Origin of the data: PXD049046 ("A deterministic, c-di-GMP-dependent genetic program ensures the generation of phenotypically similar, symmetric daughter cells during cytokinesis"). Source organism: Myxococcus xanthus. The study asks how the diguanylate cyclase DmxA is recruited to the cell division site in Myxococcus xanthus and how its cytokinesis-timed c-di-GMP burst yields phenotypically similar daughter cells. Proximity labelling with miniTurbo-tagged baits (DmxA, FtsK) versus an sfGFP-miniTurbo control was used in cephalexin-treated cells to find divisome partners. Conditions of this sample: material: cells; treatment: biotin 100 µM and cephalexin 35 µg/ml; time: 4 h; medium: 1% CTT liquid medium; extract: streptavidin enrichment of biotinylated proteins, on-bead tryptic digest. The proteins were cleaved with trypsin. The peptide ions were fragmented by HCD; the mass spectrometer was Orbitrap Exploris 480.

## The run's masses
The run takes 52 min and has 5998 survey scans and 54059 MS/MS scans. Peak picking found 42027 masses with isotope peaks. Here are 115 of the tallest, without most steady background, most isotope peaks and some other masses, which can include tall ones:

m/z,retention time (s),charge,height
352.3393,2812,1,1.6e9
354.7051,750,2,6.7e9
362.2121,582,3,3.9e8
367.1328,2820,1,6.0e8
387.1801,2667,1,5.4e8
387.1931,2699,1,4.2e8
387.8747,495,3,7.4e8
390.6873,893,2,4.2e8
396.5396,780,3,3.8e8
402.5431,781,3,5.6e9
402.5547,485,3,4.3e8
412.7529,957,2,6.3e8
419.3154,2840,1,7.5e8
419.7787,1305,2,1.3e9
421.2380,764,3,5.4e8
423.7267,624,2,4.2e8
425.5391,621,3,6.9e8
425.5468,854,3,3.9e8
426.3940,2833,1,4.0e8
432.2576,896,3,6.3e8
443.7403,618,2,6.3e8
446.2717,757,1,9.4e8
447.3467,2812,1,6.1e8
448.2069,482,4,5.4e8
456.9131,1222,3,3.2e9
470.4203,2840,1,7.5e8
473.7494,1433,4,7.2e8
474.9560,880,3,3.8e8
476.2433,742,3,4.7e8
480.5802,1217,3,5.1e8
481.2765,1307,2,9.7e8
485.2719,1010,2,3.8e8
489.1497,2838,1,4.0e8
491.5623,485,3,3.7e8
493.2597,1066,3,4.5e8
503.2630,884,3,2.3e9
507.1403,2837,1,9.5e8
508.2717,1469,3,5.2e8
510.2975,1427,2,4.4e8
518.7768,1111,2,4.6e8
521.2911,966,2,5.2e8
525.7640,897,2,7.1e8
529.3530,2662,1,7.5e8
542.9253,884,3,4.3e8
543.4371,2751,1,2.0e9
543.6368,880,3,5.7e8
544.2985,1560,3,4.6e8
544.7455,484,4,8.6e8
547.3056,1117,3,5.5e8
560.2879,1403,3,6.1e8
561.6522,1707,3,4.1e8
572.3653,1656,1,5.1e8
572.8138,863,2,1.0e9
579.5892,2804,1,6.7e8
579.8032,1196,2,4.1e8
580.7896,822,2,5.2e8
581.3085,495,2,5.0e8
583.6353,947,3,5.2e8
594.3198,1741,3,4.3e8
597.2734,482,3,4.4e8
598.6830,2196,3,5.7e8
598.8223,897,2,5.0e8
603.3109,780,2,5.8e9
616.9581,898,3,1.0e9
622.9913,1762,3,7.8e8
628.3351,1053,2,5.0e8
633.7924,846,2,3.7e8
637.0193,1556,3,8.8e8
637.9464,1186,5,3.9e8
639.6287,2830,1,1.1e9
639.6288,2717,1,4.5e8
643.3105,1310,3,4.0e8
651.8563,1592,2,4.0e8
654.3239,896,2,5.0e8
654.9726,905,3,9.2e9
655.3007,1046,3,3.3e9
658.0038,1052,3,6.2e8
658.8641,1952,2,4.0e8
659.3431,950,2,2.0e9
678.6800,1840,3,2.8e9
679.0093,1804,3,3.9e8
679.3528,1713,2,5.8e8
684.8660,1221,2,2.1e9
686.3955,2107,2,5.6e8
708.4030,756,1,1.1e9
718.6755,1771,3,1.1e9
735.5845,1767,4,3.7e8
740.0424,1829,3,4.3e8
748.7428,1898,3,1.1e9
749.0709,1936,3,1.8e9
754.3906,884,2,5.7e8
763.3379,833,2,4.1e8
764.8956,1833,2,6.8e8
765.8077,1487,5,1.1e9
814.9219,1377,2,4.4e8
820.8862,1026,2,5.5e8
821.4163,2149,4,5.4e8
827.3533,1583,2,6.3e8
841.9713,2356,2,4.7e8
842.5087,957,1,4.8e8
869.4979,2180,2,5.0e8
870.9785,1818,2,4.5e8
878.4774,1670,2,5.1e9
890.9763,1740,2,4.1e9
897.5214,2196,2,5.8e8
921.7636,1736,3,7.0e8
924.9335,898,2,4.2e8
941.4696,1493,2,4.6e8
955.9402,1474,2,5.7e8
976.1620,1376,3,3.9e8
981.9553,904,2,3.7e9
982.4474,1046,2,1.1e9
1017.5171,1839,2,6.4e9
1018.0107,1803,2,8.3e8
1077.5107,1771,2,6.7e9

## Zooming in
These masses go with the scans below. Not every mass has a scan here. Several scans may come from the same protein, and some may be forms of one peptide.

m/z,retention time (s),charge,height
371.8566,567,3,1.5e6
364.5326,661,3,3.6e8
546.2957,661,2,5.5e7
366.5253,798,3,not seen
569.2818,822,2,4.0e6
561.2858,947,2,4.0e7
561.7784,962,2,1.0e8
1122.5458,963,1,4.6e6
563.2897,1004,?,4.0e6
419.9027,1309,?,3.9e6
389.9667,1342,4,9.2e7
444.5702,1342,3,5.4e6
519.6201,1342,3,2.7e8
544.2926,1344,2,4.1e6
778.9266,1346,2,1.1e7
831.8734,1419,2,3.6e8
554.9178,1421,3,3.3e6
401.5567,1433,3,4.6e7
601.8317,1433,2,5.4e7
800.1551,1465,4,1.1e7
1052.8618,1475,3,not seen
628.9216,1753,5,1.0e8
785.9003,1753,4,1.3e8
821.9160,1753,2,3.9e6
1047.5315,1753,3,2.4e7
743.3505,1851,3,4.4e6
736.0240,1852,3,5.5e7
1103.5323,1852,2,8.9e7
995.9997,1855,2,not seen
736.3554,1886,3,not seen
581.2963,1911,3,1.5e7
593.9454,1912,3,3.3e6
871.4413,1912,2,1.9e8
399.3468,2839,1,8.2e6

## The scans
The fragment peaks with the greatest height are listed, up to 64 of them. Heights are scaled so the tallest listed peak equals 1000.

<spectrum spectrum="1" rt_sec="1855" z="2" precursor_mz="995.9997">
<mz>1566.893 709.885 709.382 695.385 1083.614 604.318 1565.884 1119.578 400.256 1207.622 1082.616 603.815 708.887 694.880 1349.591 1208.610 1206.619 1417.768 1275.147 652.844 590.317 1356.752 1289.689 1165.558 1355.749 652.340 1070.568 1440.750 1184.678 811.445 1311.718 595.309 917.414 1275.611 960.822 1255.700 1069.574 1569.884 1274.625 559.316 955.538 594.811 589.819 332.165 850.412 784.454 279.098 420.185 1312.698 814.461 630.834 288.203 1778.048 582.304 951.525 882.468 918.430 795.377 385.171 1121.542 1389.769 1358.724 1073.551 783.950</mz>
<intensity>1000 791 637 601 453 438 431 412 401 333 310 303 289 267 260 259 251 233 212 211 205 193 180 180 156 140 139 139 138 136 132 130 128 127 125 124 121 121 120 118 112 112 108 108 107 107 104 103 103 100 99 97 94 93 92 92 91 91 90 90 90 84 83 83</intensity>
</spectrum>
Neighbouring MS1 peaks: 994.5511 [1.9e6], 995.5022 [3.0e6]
Hits:
- YANAMEGDALWQQLPVGK - low, 55%
- something unlisted - low, 45%
From: Aconitate hydratase (acnA, Q1DCK3), if the peptide is right
Assignments: 400.256: y4; 1440.750: y13; 1311.718: y12; 955.538: y8; 420.185: b4

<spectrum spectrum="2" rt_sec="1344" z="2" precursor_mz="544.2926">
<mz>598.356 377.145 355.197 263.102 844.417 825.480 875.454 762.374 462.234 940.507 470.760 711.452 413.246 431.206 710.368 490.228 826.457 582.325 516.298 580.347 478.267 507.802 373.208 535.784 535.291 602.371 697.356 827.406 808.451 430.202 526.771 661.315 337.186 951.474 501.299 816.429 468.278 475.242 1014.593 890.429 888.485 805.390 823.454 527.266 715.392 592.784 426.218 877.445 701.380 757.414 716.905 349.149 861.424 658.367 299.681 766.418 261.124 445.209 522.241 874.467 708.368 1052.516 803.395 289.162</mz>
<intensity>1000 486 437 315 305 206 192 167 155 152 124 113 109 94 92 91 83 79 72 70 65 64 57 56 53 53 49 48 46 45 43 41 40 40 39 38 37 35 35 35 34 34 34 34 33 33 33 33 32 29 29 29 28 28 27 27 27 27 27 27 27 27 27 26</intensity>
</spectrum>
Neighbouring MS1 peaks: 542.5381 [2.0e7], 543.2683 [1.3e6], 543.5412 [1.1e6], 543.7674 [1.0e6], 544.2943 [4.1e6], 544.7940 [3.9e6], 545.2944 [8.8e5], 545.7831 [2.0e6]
Hits:
- FDNLPKEPK - very high, 99%
From: Aconitate hydratase (acnA, Q1DCK3)
Assignments: 598.356: y5; 377.145: b3; 355.197: y3-18; 263.102: b2; 844.417: b7; 825.480: y7; 462.234: b8-18^2; 940.507: y8; 470.760: y8^2; 413.246: y7^2; 490.228: b4; 580.347: y5-18; 373.208: y3; 535.784: prec-17^2; 535.291: prec-18^2; 808.451: y7-17; 501.299: y4; 816.429: a7; 468.278: int(LPKE); 349.149: a3; 299.681: y5^2

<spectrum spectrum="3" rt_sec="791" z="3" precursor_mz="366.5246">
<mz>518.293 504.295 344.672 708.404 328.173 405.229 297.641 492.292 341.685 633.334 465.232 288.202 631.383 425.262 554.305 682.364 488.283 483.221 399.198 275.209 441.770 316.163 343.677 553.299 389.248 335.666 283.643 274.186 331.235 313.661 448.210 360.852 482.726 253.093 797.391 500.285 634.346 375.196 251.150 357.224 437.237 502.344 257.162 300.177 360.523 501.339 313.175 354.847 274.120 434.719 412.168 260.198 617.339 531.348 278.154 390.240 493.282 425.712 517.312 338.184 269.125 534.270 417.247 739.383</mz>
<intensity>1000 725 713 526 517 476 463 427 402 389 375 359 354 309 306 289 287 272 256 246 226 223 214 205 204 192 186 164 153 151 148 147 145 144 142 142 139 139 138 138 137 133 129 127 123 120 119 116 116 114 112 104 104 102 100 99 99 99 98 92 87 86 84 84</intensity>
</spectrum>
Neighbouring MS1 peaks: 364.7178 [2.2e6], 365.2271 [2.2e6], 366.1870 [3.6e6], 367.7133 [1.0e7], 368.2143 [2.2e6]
Hits:
- RGNHEVMVR - very high, 99%
From: Aconitate hydratase (acnA, Q1DCK3)
Assignments: 504.295: y4; 328.173: b3; 405.229: y3; 297.641: b5^2; 633.334: y5; 465.232: b4; 274.186: y2; 448.210: b4-17; 360.852: prec-17^3; 437.237: a4; 257.162: y2-17; 300.177: a3; 360.523: prec-18^3
Likely also present: DLADGAEHLR [z=3] - 288.202: y2; 425.262: y3; 554.305: y4; 682.364: y6; 797.391: y7

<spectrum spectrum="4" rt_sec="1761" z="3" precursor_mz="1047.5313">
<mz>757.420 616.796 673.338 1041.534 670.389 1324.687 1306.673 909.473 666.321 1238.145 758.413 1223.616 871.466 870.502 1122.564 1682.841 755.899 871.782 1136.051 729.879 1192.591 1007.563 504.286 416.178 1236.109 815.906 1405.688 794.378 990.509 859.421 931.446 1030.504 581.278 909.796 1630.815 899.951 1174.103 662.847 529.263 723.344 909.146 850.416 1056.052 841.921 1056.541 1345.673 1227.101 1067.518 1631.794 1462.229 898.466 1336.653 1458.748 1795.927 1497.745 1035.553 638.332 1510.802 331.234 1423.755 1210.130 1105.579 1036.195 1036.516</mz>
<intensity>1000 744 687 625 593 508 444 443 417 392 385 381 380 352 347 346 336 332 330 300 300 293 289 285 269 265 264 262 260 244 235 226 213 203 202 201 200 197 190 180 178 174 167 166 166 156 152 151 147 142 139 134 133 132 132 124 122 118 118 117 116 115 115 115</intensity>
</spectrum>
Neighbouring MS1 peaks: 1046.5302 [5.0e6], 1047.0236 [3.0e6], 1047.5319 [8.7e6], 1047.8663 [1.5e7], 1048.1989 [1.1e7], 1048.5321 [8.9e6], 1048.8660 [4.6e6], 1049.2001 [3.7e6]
Hits:
- ATQDIHGAHVMALLGDSVTTDHISPAGNIAK - very high, 99%
From: Aconitate hydratase (acnA, Q1DCK3)
Assignments: 757.420: y8; 616.796: b12^2; 673.338: b13^2; 1041.534: prec-18^3; 670.389: y7; 1324.687: y13; 1306.673: y26^2; 666.321: b6; 1238.145: y25^2; 870.502: y9; 1682.841: y17; 755.899: y15^2; 1136.051: b22^2; 729.879: b14^2; 1192.591: b23^2; 1007.563: y10; 504.286: y10^2; 416.178: b4; 1236.109: b24^2; 815.906: b16^2; 1405.688: b28^2; 794.378: b8; 859.421: b17^2; 931.446: b9; 1030.504: b10; 581.278: b11^2; 1630.815: b16; 899.951: b18-18^2; 1174.103: y23^2; 662.847: y13^2; 529.263: b5; 723.344: b7; 850.416: b17-18^2; 1056.052: y21^2; 841.921: y17^2; 1345.673: b13; 1227.101: b24-18^2; 1067.518: b21^2; 1462.229: b29^2; 898.466: y18^2; 1458.748: b14; 1795.927: y18; 1497.745: b30^2; 1510.802: y15; 331.234: y3; 1423.755: y14; 1105.579: y22^2

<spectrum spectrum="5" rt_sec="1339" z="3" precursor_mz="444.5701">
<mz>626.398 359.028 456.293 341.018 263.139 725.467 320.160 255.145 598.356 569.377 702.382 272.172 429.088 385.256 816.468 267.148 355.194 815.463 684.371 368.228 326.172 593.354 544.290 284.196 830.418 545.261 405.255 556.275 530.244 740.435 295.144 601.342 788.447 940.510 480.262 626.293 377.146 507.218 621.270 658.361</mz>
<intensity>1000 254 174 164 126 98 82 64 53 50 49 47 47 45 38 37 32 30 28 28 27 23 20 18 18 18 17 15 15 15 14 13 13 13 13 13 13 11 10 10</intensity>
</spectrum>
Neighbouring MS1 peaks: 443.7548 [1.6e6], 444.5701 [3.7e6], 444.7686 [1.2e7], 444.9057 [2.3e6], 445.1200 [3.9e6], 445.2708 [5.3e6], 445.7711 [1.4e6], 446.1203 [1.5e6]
Relative to scan 2, the neutral mass is about 244.12 Da heavier. Recurring here: that scan's y5 and y8. Shifted by that mass: that scan's b2 to 507.218 (b4 here), b3 to 621.270 (b5 here).
Hits:
- PFFDNLPKEPK - moderate, 80%
- something unlisted - very low, 20%
From: Aconitate hydratase (acnA, Q1DCK3), if the peptide is right
Assignments: 598.356: y5; 355.194: y3-18; 544.290: y9^2; 940.510: y8; 480.262: b8^2; 507.218: b4; 621.270: b5

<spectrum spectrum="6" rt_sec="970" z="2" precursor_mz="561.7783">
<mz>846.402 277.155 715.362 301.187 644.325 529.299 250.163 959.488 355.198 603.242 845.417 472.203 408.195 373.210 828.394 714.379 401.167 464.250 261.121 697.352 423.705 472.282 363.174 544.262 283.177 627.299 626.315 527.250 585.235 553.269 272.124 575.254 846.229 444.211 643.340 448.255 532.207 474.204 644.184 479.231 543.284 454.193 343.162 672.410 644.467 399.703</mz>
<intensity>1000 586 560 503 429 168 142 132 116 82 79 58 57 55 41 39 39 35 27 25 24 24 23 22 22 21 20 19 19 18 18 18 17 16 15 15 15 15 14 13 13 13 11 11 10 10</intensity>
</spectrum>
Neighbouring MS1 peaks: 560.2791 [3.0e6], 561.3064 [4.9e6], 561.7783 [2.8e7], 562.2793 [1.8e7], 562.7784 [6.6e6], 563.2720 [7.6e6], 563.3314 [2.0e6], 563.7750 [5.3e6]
Hits:
- YLMAN(+0.98)GVEPK - very high, 99%
From: Aconitate hydratase (acnA, Q1DCK3)
Assignments: 846.402: y8; 277.155: b2; 715.362: y7; 644.325: y6; 529.299: y5; 959.488: y9; 355.198: y3-18; 408.195: b3; 373.210: y3; 828.394: y8-18; 401.167: int(N(+0.98)GVE); 697.352: y7-18; 423.705: y8^2; 627.299: y6-17; 626.315: y6-18; 553.269: prec-17^2; 272.124: int(N(+0.98)GV); 479.231: b4; 343.162: int(AN(+0.98)GV)

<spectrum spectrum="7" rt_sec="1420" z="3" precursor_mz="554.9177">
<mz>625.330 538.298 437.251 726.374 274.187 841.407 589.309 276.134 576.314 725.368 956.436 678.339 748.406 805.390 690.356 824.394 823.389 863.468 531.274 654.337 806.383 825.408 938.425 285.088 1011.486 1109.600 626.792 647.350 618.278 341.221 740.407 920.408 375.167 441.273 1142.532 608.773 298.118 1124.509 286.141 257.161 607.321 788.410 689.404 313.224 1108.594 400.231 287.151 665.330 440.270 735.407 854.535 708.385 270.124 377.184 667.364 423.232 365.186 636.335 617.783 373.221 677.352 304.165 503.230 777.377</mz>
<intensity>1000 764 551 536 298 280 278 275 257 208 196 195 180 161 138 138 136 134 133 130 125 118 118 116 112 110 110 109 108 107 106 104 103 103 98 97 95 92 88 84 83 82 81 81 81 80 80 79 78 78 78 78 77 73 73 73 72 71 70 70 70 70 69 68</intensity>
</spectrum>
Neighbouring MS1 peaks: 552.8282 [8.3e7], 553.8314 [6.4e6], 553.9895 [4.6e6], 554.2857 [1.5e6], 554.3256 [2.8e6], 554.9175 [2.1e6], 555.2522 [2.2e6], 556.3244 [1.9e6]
Hits:
- GSTFQWDDTSTYVR - very high, 99%
From: Aconitate hydratase (acnA, Q1DCK3)
Assignments: 625.330: y5; 538.298: y4; 437.251: y3; 726.374: y6; 274.187: y2; 841.407: y7; 276.134: int(FQ); 956.436: y8; 824.394: y7-18 isotope; 823.389: y7-18; 938.425: y8-18; 626.792: y10-18^2; 375.167: b4-18; 1124.509: y9-18; 257.161: y2-17; 607.321: y5-18; 377.184: int(TFQ); 304.165: y5-18^2; 503.230: b5-18
Likely also present: VGEFFMAPGR [z=2] - 286.141: b3; 400.231: y4; 531.274: y5; 678.339: y6; 825.408: y7

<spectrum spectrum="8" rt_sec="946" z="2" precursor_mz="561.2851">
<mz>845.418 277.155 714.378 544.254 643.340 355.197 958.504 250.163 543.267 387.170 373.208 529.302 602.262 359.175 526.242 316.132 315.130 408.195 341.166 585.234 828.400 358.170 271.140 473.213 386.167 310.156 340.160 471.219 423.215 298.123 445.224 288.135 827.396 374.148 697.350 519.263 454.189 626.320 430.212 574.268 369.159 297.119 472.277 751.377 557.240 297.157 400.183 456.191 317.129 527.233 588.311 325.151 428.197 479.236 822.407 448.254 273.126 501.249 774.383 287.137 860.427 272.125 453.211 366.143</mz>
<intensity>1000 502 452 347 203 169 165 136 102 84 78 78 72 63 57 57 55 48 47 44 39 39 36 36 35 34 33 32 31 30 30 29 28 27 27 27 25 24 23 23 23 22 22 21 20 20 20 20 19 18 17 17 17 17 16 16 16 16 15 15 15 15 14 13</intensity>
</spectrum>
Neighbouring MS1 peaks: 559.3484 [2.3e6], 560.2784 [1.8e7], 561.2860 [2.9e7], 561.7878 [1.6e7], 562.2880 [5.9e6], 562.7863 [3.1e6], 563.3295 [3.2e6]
Relative to scan 6, the neutral mass is about 0.99 Da lighter. The peaks in common include scan 6's b2, b3, b4, y3 and y5. Shifted by that mass, divided by the ion's charge: scan 6's y6 to 643.340, y7 to 714.378, y8 to 845.418, y8^2 to 423.215, y9 to 958.504.
Hits:
- YLMANGVEPK - very high, 99%
From: Aconitate hydratase (acnA, Q1DCK3)
Assignments: 845.418: y8; 277.155: b2; 714.378: y7; 643.340: y6; 355.197: y3-18; 958.504: y9; 373.208: y3; 529.302: y5; 408.195: b3; 828.400: y8-17; 271.140: int(NGV); 423.215: y8^2; 374.148: int(MANG); 697.350: y7-17; 626.320: y6-17; 430.212: int(LMAN); 472.277: y4; 400.183: int(NGVE); 317.129: int(MAN); 479.236: b4

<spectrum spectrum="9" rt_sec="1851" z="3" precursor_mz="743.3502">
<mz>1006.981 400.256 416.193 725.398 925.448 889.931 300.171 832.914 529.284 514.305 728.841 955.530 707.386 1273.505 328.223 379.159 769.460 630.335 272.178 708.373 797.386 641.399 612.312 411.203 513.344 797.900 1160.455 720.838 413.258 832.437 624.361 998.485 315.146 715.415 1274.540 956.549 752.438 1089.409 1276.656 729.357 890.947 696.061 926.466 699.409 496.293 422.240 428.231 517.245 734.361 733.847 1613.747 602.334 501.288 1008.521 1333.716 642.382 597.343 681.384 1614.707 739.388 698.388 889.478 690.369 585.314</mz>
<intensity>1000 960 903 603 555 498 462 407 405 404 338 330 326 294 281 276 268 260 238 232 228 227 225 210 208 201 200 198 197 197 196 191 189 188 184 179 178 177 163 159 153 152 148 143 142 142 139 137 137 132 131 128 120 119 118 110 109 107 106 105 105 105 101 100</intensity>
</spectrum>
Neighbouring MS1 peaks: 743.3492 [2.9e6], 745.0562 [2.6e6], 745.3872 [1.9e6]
Hits:
- SQYANAMEGDALWQQLPVGK and a sodium ion in place of a proton (+21.982 Da), position not fixed by the fragments - high, 90%
From: Aconitate hydratase (acnA, Q1DCK3)
Assignments: 1006.981: y18^2; 400.256: y4; 925.448: y17^2; 889.931: y16^2; 300.171: int(LW); 832.914: y15^2; 955.530: y8; 1273.505: b12; 379.159: b3; 769.460: y7; 630.335: y11-17^2; 272.178: int(LW-28); 797.386: y14^2; 641.399: y6; 513.344: y5; 624.361: y6-17; 998.485: y18-17^2; 315.146: int(WQ); 752.438: y7-17; 1089.409: b10; 1276.656: y11; 428.231: int(LWQ)

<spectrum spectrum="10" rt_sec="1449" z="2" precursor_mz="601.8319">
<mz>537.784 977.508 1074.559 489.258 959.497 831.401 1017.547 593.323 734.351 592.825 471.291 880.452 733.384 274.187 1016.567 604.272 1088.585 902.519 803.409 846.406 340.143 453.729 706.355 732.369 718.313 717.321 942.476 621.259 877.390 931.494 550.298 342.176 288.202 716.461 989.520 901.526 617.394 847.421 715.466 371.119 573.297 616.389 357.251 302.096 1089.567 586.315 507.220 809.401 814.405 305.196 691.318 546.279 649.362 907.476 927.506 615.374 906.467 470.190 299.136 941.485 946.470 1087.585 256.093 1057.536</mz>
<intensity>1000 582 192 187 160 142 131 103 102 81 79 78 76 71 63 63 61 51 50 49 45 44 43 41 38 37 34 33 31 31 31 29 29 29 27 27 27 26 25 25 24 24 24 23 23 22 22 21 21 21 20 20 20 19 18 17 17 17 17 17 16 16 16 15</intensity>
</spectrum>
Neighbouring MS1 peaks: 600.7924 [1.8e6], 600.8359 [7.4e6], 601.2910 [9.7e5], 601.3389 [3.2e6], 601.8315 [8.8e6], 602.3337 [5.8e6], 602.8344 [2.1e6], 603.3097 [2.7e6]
Hits:
- KPPFFDNLPK - very high, 99%
From: Aconitate hydratase (acnA, Q1DCK3)
Assignments: 537.784: y9^2; 977.508: y8; 1074.559: y9; 489.258: y8^2; 959.497: b8; 593.323: prec-17^2; 734.351: int(PFFDNL); 592.825: prec-18^2; 471.291: y4; 880.452: y7; 733.384: y6; 604.272: int(PPFFD); 846.406: b7; 732.369: b6; 718.313: int(PPFFDN); 942.476: b8-17; 357.251: y3; 586.315: y5; 507.220: int(PFFD); 305.196: b3-18; 941.485: b8-18; 1057.536: y9-17

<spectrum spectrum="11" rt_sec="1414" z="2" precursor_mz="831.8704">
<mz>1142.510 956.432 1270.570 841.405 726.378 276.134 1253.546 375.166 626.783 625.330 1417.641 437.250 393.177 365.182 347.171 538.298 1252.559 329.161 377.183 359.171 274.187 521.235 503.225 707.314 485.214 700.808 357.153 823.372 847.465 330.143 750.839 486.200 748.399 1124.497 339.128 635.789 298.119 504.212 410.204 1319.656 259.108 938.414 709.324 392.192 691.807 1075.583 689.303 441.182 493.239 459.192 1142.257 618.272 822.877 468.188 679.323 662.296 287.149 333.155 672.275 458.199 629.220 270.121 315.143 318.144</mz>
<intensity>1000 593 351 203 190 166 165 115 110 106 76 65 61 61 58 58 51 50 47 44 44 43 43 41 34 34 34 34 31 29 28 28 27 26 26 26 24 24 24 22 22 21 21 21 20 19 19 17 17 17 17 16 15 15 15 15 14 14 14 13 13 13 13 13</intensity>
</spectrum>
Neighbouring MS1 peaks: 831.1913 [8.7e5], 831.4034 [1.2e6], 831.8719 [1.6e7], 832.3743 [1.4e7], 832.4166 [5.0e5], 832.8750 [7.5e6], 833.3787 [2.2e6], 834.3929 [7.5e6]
The same neutral mass as scan 7, at another charge and at about the same time. Shared peaks include that scan's y2, y3, y4, y5, y6, y7 and y8.
Hits:
- GSTFQWDDTSTYVR - very high, 99%
From: Aconitate hydratase (acnA, Q1DCK3)
Assignments: 1142.510: y9; 956.432: y8; 1270.570: y10; 841.405: y7; 726.378: y6; 276.134: int(FQ); 1253.546: y10-17; 375.166: b4-18; 626.783: y10-18^2; 625.330: y5; 1417.641: y11; 437.250: y3; 393.177: b4; 365.182: a4; 538.298: y4; 1252.559: y10-18; 377.183: int(TFQ); 359.171: int(TFQ-18); 274.187: y2; 521.235: b5; 503.225: b5-18; 707.314: b6; 700.808: y11-17^2; 750.839: y12-18^2; 1124.497: y9-18; 635.789: y10^2; 504.212: b5-17; 938.414: y8-18; 709.324: y11^2; 689.303: b6-18; 493.239: a5; 679.323: a6; 287.149: int(QW-28); 315.143: int(QW)

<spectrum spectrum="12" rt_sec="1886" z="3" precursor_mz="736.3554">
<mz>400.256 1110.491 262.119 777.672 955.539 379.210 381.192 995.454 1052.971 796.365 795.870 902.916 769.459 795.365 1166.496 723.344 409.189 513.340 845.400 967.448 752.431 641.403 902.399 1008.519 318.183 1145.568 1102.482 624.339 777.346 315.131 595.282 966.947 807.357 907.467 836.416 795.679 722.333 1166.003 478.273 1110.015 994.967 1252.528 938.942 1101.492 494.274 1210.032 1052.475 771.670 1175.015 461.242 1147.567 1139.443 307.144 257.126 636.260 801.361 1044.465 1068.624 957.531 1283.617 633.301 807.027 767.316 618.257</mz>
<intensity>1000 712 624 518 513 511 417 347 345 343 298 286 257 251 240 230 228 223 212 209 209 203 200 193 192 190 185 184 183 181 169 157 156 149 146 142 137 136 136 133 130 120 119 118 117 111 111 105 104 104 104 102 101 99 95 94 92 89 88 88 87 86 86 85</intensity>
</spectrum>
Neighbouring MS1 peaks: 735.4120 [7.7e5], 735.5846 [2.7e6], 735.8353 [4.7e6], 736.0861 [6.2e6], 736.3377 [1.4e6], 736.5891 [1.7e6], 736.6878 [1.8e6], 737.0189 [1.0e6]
Against scan 9, the neutral mass is about 20.98 Da lighter. Shared peaks include that scan's y4, y5, y6, y7 and y8. Moved by the same mass: scan 9's b12 to 1252.528.
Hits:
- SQYAN(+0.98)AMEGDALWQQLPVGK - moderate, 80%
- SQ(+0.98)YANAMEGDALWQQLPVGK - very low, 10%
From: Aconitate hydratase (acnA, Q1DCK3)
Assignments for the leading candidate: 400.256: y4; 955.539: y8; 769.459: y7; 513.340: y5; 752.431: y7-17; 641.403: y6; 478.273: y8^2; 1252.528: b12; 1139.443: b11; 636.260: b6; 1068.624: y9; 767.316: b7; 618.257: b6-18

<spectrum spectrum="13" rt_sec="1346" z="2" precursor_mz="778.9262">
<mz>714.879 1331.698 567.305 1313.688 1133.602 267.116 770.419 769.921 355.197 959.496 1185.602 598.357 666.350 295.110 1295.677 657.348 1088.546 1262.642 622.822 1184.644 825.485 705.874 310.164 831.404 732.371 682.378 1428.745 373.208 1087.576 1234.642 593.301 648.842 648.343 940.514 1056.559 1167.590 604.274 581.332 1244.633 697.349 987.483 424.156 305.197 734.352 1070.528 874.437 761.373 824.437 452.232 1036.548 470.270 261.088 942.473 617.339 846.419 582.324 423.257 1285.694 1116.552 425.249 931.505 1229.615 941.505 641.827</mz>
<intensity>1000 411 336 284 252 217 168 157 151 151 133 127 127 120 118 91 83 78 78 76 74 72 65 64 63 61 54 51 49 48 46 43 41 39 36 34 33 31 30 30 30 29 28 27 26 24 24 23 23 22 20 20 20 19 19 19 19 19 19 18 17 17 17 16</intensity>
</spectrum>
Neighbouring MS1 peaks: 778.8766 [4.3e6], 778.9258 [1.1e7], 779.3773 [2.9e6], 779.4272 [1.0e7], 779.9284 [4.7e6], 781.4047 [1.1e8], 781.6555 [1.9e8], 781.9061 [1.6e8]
Compared with scan 10, the neutral mass is about 354.19 Da heavier. The peaks in common include scan 10's b6, b7 and b8. Shifted by that mass: that scan's y4 to 825.485 (y7 here), y5 to 940.514 (y8 here), y6 to 1087.576 (y9 here), y7 to 1234.642 (y10 here), y8 to 1331.698 (y11 here).
Hits:
- KPPFFDNLPKEPK - very high, 99%
From: Aconitate hydratase (acnA, Q1DCK3)
Assignments: 714.879: y12^2; 1331.698: y11; 1313.688: b11; 770.419: prec-17^2; 769.921: prec-18^2; 355.197: y3-18; 959.496: b8; 598.357: y5; 666.350: y11^2; 1295.677: b11-18; 657.348: b11^2; 1184.644: b10; 825.485: y7; 705.874: b12^2; 732.371: b6; 1428.745: y12; 373.208: y3; 1087.576: y9; 1234.642: y10; 648.842: b11-17^2; 648.343: b11-18^2; 940.514: y8; 1056.559: b9; 604.274: int(PPFFD); 581.332: y5-17; 305.197: b3-18; 734.352: int(PFFDNL); 470.270: b4; 942.473: b8-17; 617.339: b5; 846.419: b7; 1285.694: a11; 931.505: a8

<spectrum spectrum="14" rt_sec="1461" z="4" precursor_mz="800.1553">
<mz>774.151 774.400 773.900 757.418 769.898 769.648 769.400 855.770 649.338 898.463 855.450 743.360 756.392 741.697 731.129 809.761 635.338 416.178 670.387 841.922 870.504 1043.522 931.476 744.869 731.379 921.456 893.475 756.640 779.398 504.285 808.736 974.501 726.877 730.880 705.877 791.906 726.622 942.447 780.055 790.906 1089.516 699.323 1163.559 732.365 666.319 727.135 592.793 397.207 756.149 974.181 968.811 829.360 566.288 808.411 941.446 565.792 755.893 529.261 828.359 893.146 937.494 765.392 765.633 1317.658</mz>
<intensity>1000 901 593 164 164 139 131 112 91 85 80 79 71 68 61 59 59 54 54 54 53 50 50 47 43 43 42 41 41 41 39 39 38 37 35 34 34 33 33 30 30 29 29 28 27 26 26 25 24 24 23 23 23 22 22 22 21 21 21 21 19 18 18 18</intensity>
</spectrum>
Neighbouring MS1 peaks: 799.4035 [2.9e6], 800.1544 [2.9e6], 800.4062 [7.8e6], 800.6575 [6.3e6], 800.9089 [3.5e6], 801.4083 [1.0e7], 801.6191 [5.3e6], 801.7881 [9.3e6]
Hits:
- ATQDIHGAHVM(+57.02)ALLGDSVTTDHISPAGNIAK - very low, 25%
- ATQDIHGAH(+57.02)VMALLGDSVTTDHISPAGNIAK - very low, 10%
- something unlisted - moderate, 65%
From: Aconitate hydratase (acnA, Q1DCK3), if the peptide is right
Assignments for the leading candidate: 757.418: y8; 898.463: y18^2; 756.392: y22^3; 416.178: b4; 670.387: y7; 841.922: y17^2; 870.504: y9; 504.285: y10^2; 666.319: b6; 755.893: y15^2; 529.261: b5

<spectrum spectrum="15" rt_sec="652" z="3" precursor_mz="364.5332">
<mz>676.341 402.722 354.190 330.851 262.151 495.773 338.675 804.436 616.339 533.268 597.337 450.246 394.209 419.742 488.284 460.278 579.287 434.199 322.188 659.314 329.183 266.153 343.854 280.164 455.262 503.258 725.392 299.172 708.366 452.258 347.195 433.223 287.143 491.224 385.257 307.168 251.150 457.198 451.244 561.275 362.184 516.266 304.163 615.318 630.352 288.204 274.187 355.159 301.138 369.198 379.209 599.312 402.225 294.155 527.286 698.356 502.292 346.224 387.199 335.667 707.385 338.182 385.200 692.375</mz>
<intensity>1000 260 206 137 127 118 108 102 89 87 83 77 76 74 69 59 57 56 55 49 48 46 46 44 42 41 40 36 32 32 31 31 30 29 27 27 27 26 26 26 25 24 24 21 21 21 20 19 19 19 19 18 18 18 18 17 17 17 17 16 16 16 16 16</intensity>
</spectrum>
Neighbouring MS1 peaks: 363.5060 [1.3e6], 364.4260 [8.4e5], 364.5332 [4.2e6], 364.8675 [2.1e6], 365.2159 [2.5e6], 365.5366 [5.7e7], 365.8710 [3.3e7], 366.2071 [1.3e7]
Hits:
- TSVKPEQFR - very high, 99%
From: Aconitate hydratase (acnA, Q1DCK3)
Assignments: 676.341: y5; 402.722: y6^2; 330.851: y8^3; 495.773: y8^2; 338.675: y5^2; 804.436: y6; 450.246: y3; 394.209: y6-17^2; 579.287: y4; 322.188: y2; 659.314: y5-17; 452.258: y7^2; 433.223: y3-17; 561.275: y4-18; 355.159: int(PEQ)

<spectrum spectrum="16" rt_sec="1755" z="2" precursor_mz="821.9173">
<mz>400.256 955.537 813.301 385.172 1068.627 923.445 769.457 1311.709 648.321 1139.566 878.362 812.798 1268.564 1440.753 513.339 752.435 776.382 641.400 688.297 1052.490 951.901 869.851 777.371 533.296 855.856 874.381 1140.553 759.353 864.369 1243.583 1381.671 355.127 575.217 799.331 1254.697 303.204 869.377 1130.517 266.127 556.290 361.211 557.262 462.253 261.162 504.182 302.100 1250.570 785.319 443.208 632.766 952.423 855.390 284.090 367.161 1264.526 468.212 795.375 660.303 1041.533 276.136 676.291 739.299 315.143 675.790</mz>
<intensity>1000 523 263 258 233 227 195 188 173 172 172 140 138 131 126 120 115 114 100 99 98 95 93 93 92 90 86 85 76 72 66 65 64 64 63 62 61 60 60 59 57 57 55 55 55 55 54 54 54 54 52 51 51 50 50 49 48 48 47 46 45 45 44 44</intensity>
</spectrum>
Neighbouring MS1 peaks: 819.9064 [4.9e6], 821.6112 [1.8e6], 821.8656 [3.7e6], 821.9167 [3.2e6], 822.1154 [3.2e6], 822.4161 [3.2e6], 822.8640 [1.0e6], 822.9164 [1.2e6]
Compared with scan 9, the neutral mass is about 585.21 Da lighter. Recurring here: scan 9's y4, y5, y6, y7 and y8. Moved by the same mass: that scan's b12 to 688.297 (b7 here).
Hits:
- AMEGDALWQQLPVGK - very high, 99%
From: Aconitate hydratase (acnA, Q1DCK3)
Assignments: 400.256: y4; 955.537: y8; 1068.627: y9; 769.457: y7; 1311.709: y12; 1440.753: y13; 513.339: y5; 752.435: y7-17; 641.400: y6; 688.297: b7; 874.381: b8; 1243.583: b11; 575.217: b6; 1254.697: y11; 303.204: y3; 556.290: int(LWQQ); 504.182: b5; 302.100: int(EGD); 443.208: int(WQQ); 284.090: int(EGD-18); 660.303: a7

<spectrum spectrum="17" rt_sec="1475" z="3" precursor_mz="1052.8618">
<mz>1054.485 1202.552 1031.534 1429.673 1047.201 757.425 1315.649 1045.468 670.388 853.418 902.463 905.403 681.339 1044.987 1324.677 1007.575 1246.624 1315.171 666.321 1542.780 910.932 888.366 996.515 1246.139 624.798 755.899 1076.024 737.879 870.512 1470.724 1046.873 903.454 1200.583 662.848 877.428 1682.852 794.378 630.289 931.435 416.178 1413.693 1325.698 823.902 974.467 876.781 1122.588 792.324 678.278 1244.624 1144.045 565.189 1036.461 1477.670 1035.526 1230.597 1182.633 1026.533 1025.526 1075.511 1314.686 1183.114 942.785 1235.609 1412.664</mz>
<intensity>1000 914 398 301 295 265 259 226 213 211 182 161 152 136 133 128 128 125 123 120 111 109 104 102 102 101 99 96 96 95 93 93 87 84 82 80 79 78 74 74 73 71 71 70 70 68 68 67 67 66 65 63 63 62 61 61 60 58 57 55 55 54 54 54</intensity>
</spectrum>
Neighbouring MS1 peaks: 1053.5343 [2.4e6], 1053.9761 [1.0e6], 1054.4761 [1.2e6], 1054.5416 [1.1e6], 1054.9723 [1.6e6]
Compared with scan 4, the neutral mass is about 15.99 Da heavier. The peaks in common include that scan's y7, y8, y9, y10, y13, y13^2, y15^2 and y17. Moved by the same mass, divided by the ion's charge: scan 4's b12^2 to 624.798, b13^2 to 681.339, b14^2 to 737.879, b16^2 to 823.902, b21^2 to 1075.511.
Hits:
- ATQDIHGAHVM(+15.99)ALLGDSVTTDHISPAGNIAK - very high, 99%
From: Aconitate hydratase (acnA, Q1DCK3)
Assignments: 1031.534: prec-64^3; 1047.201: prec-17^3; 757.425: y8; 670.388: y7; 681.339: b13^2; 1324.677: y13; 1007.575: y10; 666.321: b6; 1246.139: y25^2; 624.798: b12^2; 755.899: y15^2; 737.879: b14^2; 870.512: y9; 1046.873: prec-18^3; 1200.583: b23^2; 662.848: y13^2; 1682.852: y17; 794.378: b8; 931.435: b9; 416.178: b4; 1413.693: b28^2; 823.902: b16^2; 1122.588: y11; 1144.045: b22^2; 1075.511: b21^2; 1314.686: y26^2; 1235.609: b24-17^2

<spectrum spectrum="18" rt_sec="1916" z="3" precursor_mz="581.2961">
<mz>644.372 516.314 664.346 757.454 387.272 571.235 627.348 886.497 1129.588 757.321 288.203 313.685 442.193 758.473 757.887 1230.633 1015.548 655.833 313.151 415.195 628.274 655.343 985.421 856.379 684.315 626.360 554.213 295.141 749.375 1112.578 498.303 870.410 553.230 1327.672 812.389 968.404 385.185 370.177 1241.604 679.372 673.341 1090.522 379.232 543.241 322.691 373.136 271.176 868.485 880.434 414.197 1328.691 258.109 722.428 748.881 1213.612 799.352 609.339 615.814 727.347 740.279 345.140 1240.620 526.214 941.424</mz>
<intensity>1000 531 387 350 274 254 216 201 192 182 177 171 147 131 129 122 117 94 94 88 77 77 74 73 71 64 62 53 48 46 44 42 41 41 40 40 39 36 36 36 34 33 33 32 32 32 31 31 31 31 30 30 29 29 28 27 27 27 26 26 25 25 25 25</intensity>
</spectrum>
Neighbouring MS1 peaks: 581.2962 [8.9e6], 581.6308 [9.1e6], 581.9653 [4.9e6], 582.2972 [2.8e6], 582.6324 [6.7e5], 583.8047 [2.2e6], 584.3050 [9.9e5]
Hits:
- DIWPTNEEIQEVIR - very high, 99%
From: Aconitate hydratase (acnA, Q1DCK3)
Assignments: 644.372: y5; 516.314: y4; 664.346: y11^2; 757.454: y6; 387.272: y3; 571.235: int(PTNEE); 627.348: y5-17; 886.497: y7; 1129.588: y9; 288.203: y2; 313.685: y5-18^2; 442.193: int(PTNE); 1230.633: y10; 1015.548: y8; 655.833: y11-17^2; 313.151: int(PTN); 415.195: b3; 655.343: y11-18^2; 985.421: b8; 856.379: b7; 684.315: int(PTNEEI); 626.360: y5-18; 295.141: int(PTN-18); 1112.578: y9-17; 498.303: y4-18; 1327.672: y11; 968.404: b8-17; 385.185: int(WPT); 379.232: y6^2; 322.691: y5^2; 373.136: int(NEE); 271.176: y2-17; 868.485: y7-18; 258.109: int(QE); 748.881: y12-17^2; 1213.612: y10-17; 615.814: y10^2; 727.347: b6; 345.140: int(TNE)

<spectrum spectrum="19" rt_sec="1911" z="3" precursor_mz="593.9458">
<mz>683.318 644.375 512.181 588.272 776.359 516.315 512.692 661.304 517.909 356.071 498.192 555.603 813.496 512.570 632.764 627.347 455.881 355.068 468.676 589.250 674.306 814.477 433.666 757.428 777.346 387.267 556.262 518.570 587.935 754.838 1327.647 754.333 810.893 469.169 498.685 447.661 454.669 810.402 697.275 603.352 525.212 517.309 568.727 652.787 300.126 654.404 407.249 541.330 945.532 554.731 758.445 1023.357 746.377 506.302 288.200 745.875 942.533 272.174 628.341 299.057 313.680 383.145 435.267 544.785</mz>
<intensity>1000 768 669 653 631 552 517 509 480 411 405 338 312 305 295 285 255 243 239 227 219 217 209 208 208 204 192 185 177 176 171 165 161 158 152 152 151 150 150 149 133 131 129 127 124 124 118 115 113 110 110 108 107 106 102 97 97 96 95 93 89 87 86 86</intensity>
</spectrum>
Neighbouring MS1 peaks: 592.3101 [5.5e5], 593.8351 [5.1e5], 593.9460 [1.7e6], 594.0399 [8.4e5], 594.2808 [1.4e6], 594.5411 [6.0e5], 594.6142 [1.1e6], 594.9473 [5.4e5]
Against scan 18, the neutral mass is about 37.95 Da heavier. Shared peaks include scan 18's y2, y3, y4 and y5. Shifted by that mass, divided by the ion's charge: that scan's b8 to 1023.357, y11^2 to 683.318.
Hits:
- DIWPTNEEIQEVIR + a calcium ion in place of two protons (+37.947 Da) (site open) - high, 90%
From: Aconitate hydratase (acnA, Q1DCK3)
Assignments: 683.318: y11^2; 644.375: y5; 588.272: prec-17^3; 776.359: y12^2; 516.315: y4; 517.909: y12^3; 555.603: y13^3; 627.347: y5-17; 455.881: y11^3; 674.306: y11-18^2; 387.267: y3; 587.935: prec-18^3; 1023.357: b8; 288.200: y2; 313.680: y5-18^2

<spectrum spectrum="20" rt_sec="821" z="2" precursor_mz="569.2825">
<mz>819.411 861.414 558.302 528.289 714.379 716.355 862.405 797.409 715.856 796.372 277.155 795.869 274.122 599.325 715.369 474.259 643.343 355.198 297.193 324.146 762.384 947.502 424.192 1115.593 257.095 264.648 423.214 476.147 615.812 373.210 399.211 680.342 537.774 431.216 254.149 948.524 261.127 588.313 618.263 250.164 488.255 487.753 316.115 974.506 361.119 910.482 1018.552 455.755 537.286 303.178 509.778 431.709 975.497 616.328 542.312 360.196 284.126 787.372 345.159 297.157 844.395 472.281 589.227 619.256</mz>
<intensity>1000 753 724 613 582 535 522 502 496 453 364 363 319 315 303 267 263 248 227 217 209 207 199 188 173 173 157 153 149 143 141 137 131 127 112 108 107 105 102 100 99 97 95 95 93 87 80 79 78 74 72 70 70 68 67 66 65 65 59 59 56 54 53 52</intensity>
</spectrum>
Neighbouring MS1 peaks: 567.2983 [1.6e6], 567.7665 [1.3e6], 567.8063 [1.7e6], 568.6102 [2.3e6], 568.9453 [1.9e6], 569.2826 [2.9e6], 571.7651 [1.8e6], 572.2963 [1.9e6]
Against scan 8, the neutral mass is about 15.99 Da heavier. The peaks in common include that scan's b2, y3, y4, y6 and y7. Shifted by that mass, divided by the ion's charge: scan 8's b3 to 424.192, y8 to 861.414, y8^2 to 431.216, y9 to 974.506.
Hits:
- YLM(+15.99)ANGVEPK - very high, 99%
From: Aconitate hydratase (acnA, Q1DCK3)
Assignments: 861.414: y8; 714.379: y7; 277.155: b2; 643.343: y6; 355.198: y3-18; 424.192: b3; 373.210: y3; 399.211: y8-64^2; 431.216: y8^2; 488.255: y9^2 isotope; 487.753: y9^2; 974.506: y9; 455.755: y9-64^2; 537.286: prec-64^2; 360.196: b3-64; 844.395: y8-17; 472.281: y4
Likely also present: LC(+57.02)AEDPAKGYAPQAGR [z=3] - 274.122: b2; 303.178: y3; 345.159: b3; 528.289: y5; 589.227: b5; 599.325: y6; 819.411: y8; 947.502: y9; 1018.552: y10; 1115.593: y11

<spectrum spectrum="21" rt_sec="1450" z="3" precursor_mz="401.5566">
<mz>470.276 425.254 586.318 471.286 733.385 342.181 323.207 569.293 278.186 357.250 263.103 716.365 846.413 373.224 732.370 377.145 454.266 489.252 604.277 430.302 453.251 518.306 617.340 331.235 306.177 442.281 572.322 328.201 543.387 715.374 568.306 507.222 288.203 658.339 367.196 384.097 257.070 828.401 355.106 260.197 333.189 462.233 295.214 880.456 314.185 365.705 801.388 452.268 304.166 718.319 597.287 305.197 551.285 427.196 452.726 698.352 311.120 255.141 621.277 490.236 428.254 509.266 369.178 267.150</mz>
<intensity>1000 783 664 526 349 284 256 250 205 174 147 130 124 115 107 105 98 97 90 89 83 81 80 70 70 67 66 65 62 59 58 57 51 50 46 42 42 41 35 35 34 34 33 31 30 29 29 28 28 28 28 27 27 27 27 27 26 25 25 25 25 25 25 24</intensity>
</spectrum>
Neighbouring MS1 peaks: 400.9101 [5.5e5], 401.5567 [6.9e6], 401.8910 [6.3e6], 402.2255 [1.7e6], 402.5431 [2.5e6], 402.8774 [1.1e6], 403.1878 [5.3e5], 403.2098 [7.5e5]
Same neutral mass as scan 10, at another charge and at about the same time. The peaks in common include that scan's b6, b7, y3, y4, y5, y6, y7 and y8^2.
Hits:
- KPPFFDNLPK - very high, 98%
From: Aconitate hydratase (acnA, Q1DCK3)
Assignments: 470.276: b4; 586.318: y5; 471.286: y4; 733.385: y6; 342.181: int(PPF); 323.207: b3; 569.293: y5-17; 357.250: y3; 263.103: int(FD); 716.365: y6-17; 846.413: b7; 732.370: b6; 377.145: int(FDN); 454.266: y4-17; 489.252: y8^2; 604.277: int(PPFFD); 453.251: b4-17; 617.340: b5; 306.177: b3-17; 442.281: a4; 715.374: y6-18; 568.306: y5-18; 507.222: int(PFFD); 367.196: y6^2; 828.401: b7-18; 295.214: a3; 880.456: y7; 452.268: b4-18; 718.319: int(PPFFDN); 305.197: b3-18

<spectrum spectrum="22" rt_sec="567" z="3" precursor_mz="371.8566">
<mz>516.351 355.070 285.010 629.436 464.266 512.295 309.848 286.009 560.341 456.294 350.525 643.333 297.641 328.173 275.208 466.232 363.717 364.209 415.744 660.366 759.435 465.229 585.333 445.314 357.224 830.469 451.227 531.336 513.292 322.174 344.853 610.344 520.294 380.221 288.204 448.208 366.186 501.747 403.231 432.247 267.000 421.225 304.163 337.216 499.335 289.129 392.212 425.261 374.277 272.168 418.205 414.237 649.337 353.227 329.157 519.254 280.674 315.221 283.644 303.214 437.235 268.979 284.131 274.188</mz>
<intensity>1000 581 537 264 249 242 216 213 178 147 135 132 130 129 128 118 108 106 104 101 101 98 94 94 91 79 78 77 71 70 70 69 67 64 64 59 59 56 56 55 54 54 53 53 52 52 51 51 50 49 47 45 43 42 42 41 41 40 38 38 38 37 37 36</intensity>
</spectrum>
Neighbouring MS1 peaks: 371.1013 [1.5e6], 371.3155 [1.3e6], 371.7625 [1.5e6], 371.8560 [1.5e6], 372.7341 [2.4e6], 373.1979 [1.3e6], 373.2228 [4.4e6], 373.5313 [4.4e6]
Compared with scan 3, the neutral mass is about 16.00 Da heavier. Recurring here: that scan's b3, b4, b5^2 and y2. Moved by the same mass: scan 3's y3 to 421.225, y4 to 520.294, y5 to 649.337.
Hits:
- RGNHEVM(+15.99)VR - high, 90%
From: Aconitate hydratase (acnA, Q1DCK3)
Assignments: 456.294: y4-64; 350.525: prec-64^3; 297.641: b5^2; 328.173: b3; 465.229: b4; 585.333: y5-64; 357.224: y3-64; 520.294: y4; 448.208: b4-17; 366.186: prec-17^3; 421.225: y3; 289.129: b5-17^2; 649.337: y5; 437.235: a4; 274.188: y2
Likely also present: IIAAVKK [z=2] - 275.208: y2; 374.277: y3; 445.314: y4; 516.351: y5; 629.436: y6

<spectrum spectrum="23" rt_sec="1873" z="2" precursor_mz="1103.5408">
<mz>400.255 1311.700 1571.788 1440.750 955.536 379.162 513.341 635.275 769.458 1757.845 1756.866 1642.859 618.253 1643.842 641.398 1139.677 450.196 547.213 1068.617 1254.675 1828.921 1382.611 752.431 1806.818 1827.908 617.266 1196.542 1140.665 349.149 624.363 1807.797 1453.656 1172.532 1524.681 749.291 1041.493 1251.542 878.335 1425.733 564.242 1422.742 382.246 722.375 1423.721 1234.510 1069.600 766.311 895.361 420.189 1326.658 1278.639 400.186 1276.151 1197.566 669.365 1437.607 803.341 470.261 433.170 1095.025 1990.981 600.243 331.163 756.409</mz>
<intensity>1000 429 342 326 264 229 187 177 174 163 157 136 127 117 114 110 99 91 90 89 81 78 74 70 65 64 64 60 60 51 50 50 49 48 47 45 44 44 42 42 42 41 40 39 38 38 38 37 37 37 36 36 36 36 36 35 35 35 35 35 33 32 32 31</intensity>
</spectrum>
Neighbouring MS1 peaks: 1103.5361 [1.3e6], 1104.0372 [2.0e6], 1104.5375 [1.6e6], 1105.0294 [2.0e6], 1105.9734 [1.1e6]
Compared with scan 9, this peptide measures about 21.96 Da lighter. Recurring here: that scan's b3, y4, y5, y6, y7 and y8. Moved by the same mass: that scan's b12 to 1251.542, y11 to 1254.675.
Hits:
- SQYANAMEGDALWQQLPVGK - high, 90%
From: Aconitate hydratase (acnA, Q1DCK3)
Assignments: 400.255: y4; 1311.700: y12; 1571.788: y14; 1440.750: y13; 955.536: y8; 379.162: b3; 513.341: y5; 635.275: b6; 769.458: y7; 1756.866: y16; 618.253: b6-17; 641.398: y6; 450.196: b4; 547.213: b5-17; 1068.617: y9; 1254.675: y11; 1828.921: y17 isotope; 752.431: y7-17; 1806.818: b16; 1827.908: y17; 617.266: b6-18; 349.149: int(YAN); 749.291: b7-17; 1251.542: b12; 878.335: b8-17; 564.242: b5; 1422.742: y13-18; 382.246: y4-18; 1423.721: y13-17; 1234.510: b12-17; 766.311: b7; 895.361: b8; 420.189: int(YANA); 1437.607: b13; 433.170: b4-17; 1095.025: prec-17^2; 1990.981: y18

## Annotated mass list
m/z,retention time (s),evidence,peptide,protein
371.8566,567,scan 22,RGNHEVM(+15.99)VR,acnA
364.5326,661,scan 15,TSVKPEQFR,acnA
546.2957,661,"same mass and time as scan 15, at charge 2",TSVKPEQFR,acnA
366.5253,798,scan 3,RGNHEVMVR,acnA
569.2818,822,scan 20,YLM(+15.99)ANGVEPK,acnA
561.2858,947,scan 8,YLMANGVEPK,acnA
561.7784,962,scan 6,YLMAN(+0.98)GVEPK,acnA
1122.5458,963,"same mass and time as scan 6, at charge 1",YLMAN(+0.98)GVEPK,acnA
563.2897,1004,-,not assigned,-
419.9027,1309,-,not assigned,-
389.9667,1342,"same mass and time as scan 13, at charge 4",KPPFFDNLPKEPK,acnA
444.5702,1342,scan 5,PFFDNLPKEPK (uncertain),"acnA, if the peptide is right"
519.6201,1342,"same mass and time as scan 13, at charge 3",KPPFFDNLPKEPK,acnA
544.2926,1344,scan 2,FDNLPKEPK,acnA
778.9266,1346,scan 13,KPPFFDNLPKEPK,acnA
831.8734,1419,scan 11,GSTFQWDDTSTYVR,acnA
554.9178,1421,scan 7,GSTFQWDDTSTYVR,acnA
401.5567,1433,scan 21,KPPFFDNLPK,acnA
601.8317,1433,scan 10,KPPFFDNLPK,acnA
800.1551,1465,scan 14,ATQDIHGAHVM(+57.02)ALLGDSVTTDHISPAGNIAK (only a guess),"acnA, if the peptide is right"
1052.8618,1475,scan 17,ATQDIHGAHVM(+15.99)ALLGDSVTTDHISPAGNIAK,acnA
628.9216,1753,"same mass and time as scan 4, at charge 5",ATQDIHGAHVMALLGDSVTTDHISPAGNIAK,acnA
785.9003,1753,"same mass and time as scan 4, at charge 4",ATQDIHGAHVMALLGDSVTTDHISPAGNIAK,acnA
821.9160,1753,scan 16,AMEGDALWQQLPVGK,acnA
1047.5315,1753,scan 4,ATQDIHGAHVMALLGDSVTTDHISPAGNIAK,acnA
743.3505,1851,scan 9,"SQYANAMEGDALWQQLPVGK plus a sodium ion in place of a proton (+21.982 Da), site not determined",acnA
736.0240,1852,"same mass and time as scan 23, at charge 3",SQYANAMEGDALWQQLPVGK,acnA
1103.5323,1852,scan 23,SQYANAMEGDALWQQLPVGK,acnA
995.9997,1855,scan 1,YANAMEGDALWQQLPVGK (uncertain),"acnA, if the peptide is right"
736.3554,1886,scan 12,SQYAN(+0.98)AMEGDALWQQLPVGK (site uncertain),acnA
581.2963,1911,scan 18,DIWPTNEEIQEVIR,acnA
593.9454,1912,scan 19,DIWPTNEEIQEVIR + a calcium ion in place of two protons (+37.947 Da) (site open),acnA
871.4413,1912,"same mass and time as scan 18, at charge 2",DIWPTNEEIQEVIR,acnA
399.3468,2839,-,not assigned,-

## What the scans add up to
- Scans 2, 3, 4, 6, 7, 8, 9, 10, 11, 12, 13, 15, 16, 17, 18, 19, 20, 21, 22 and 23: 11 peptides of Aconitate hydratase (acnA, Q1DCK3). These scans cover residues 602-702, 709-718 and 727-735 of its 909 residues. Scans 1, 5 and 14 may belong here too.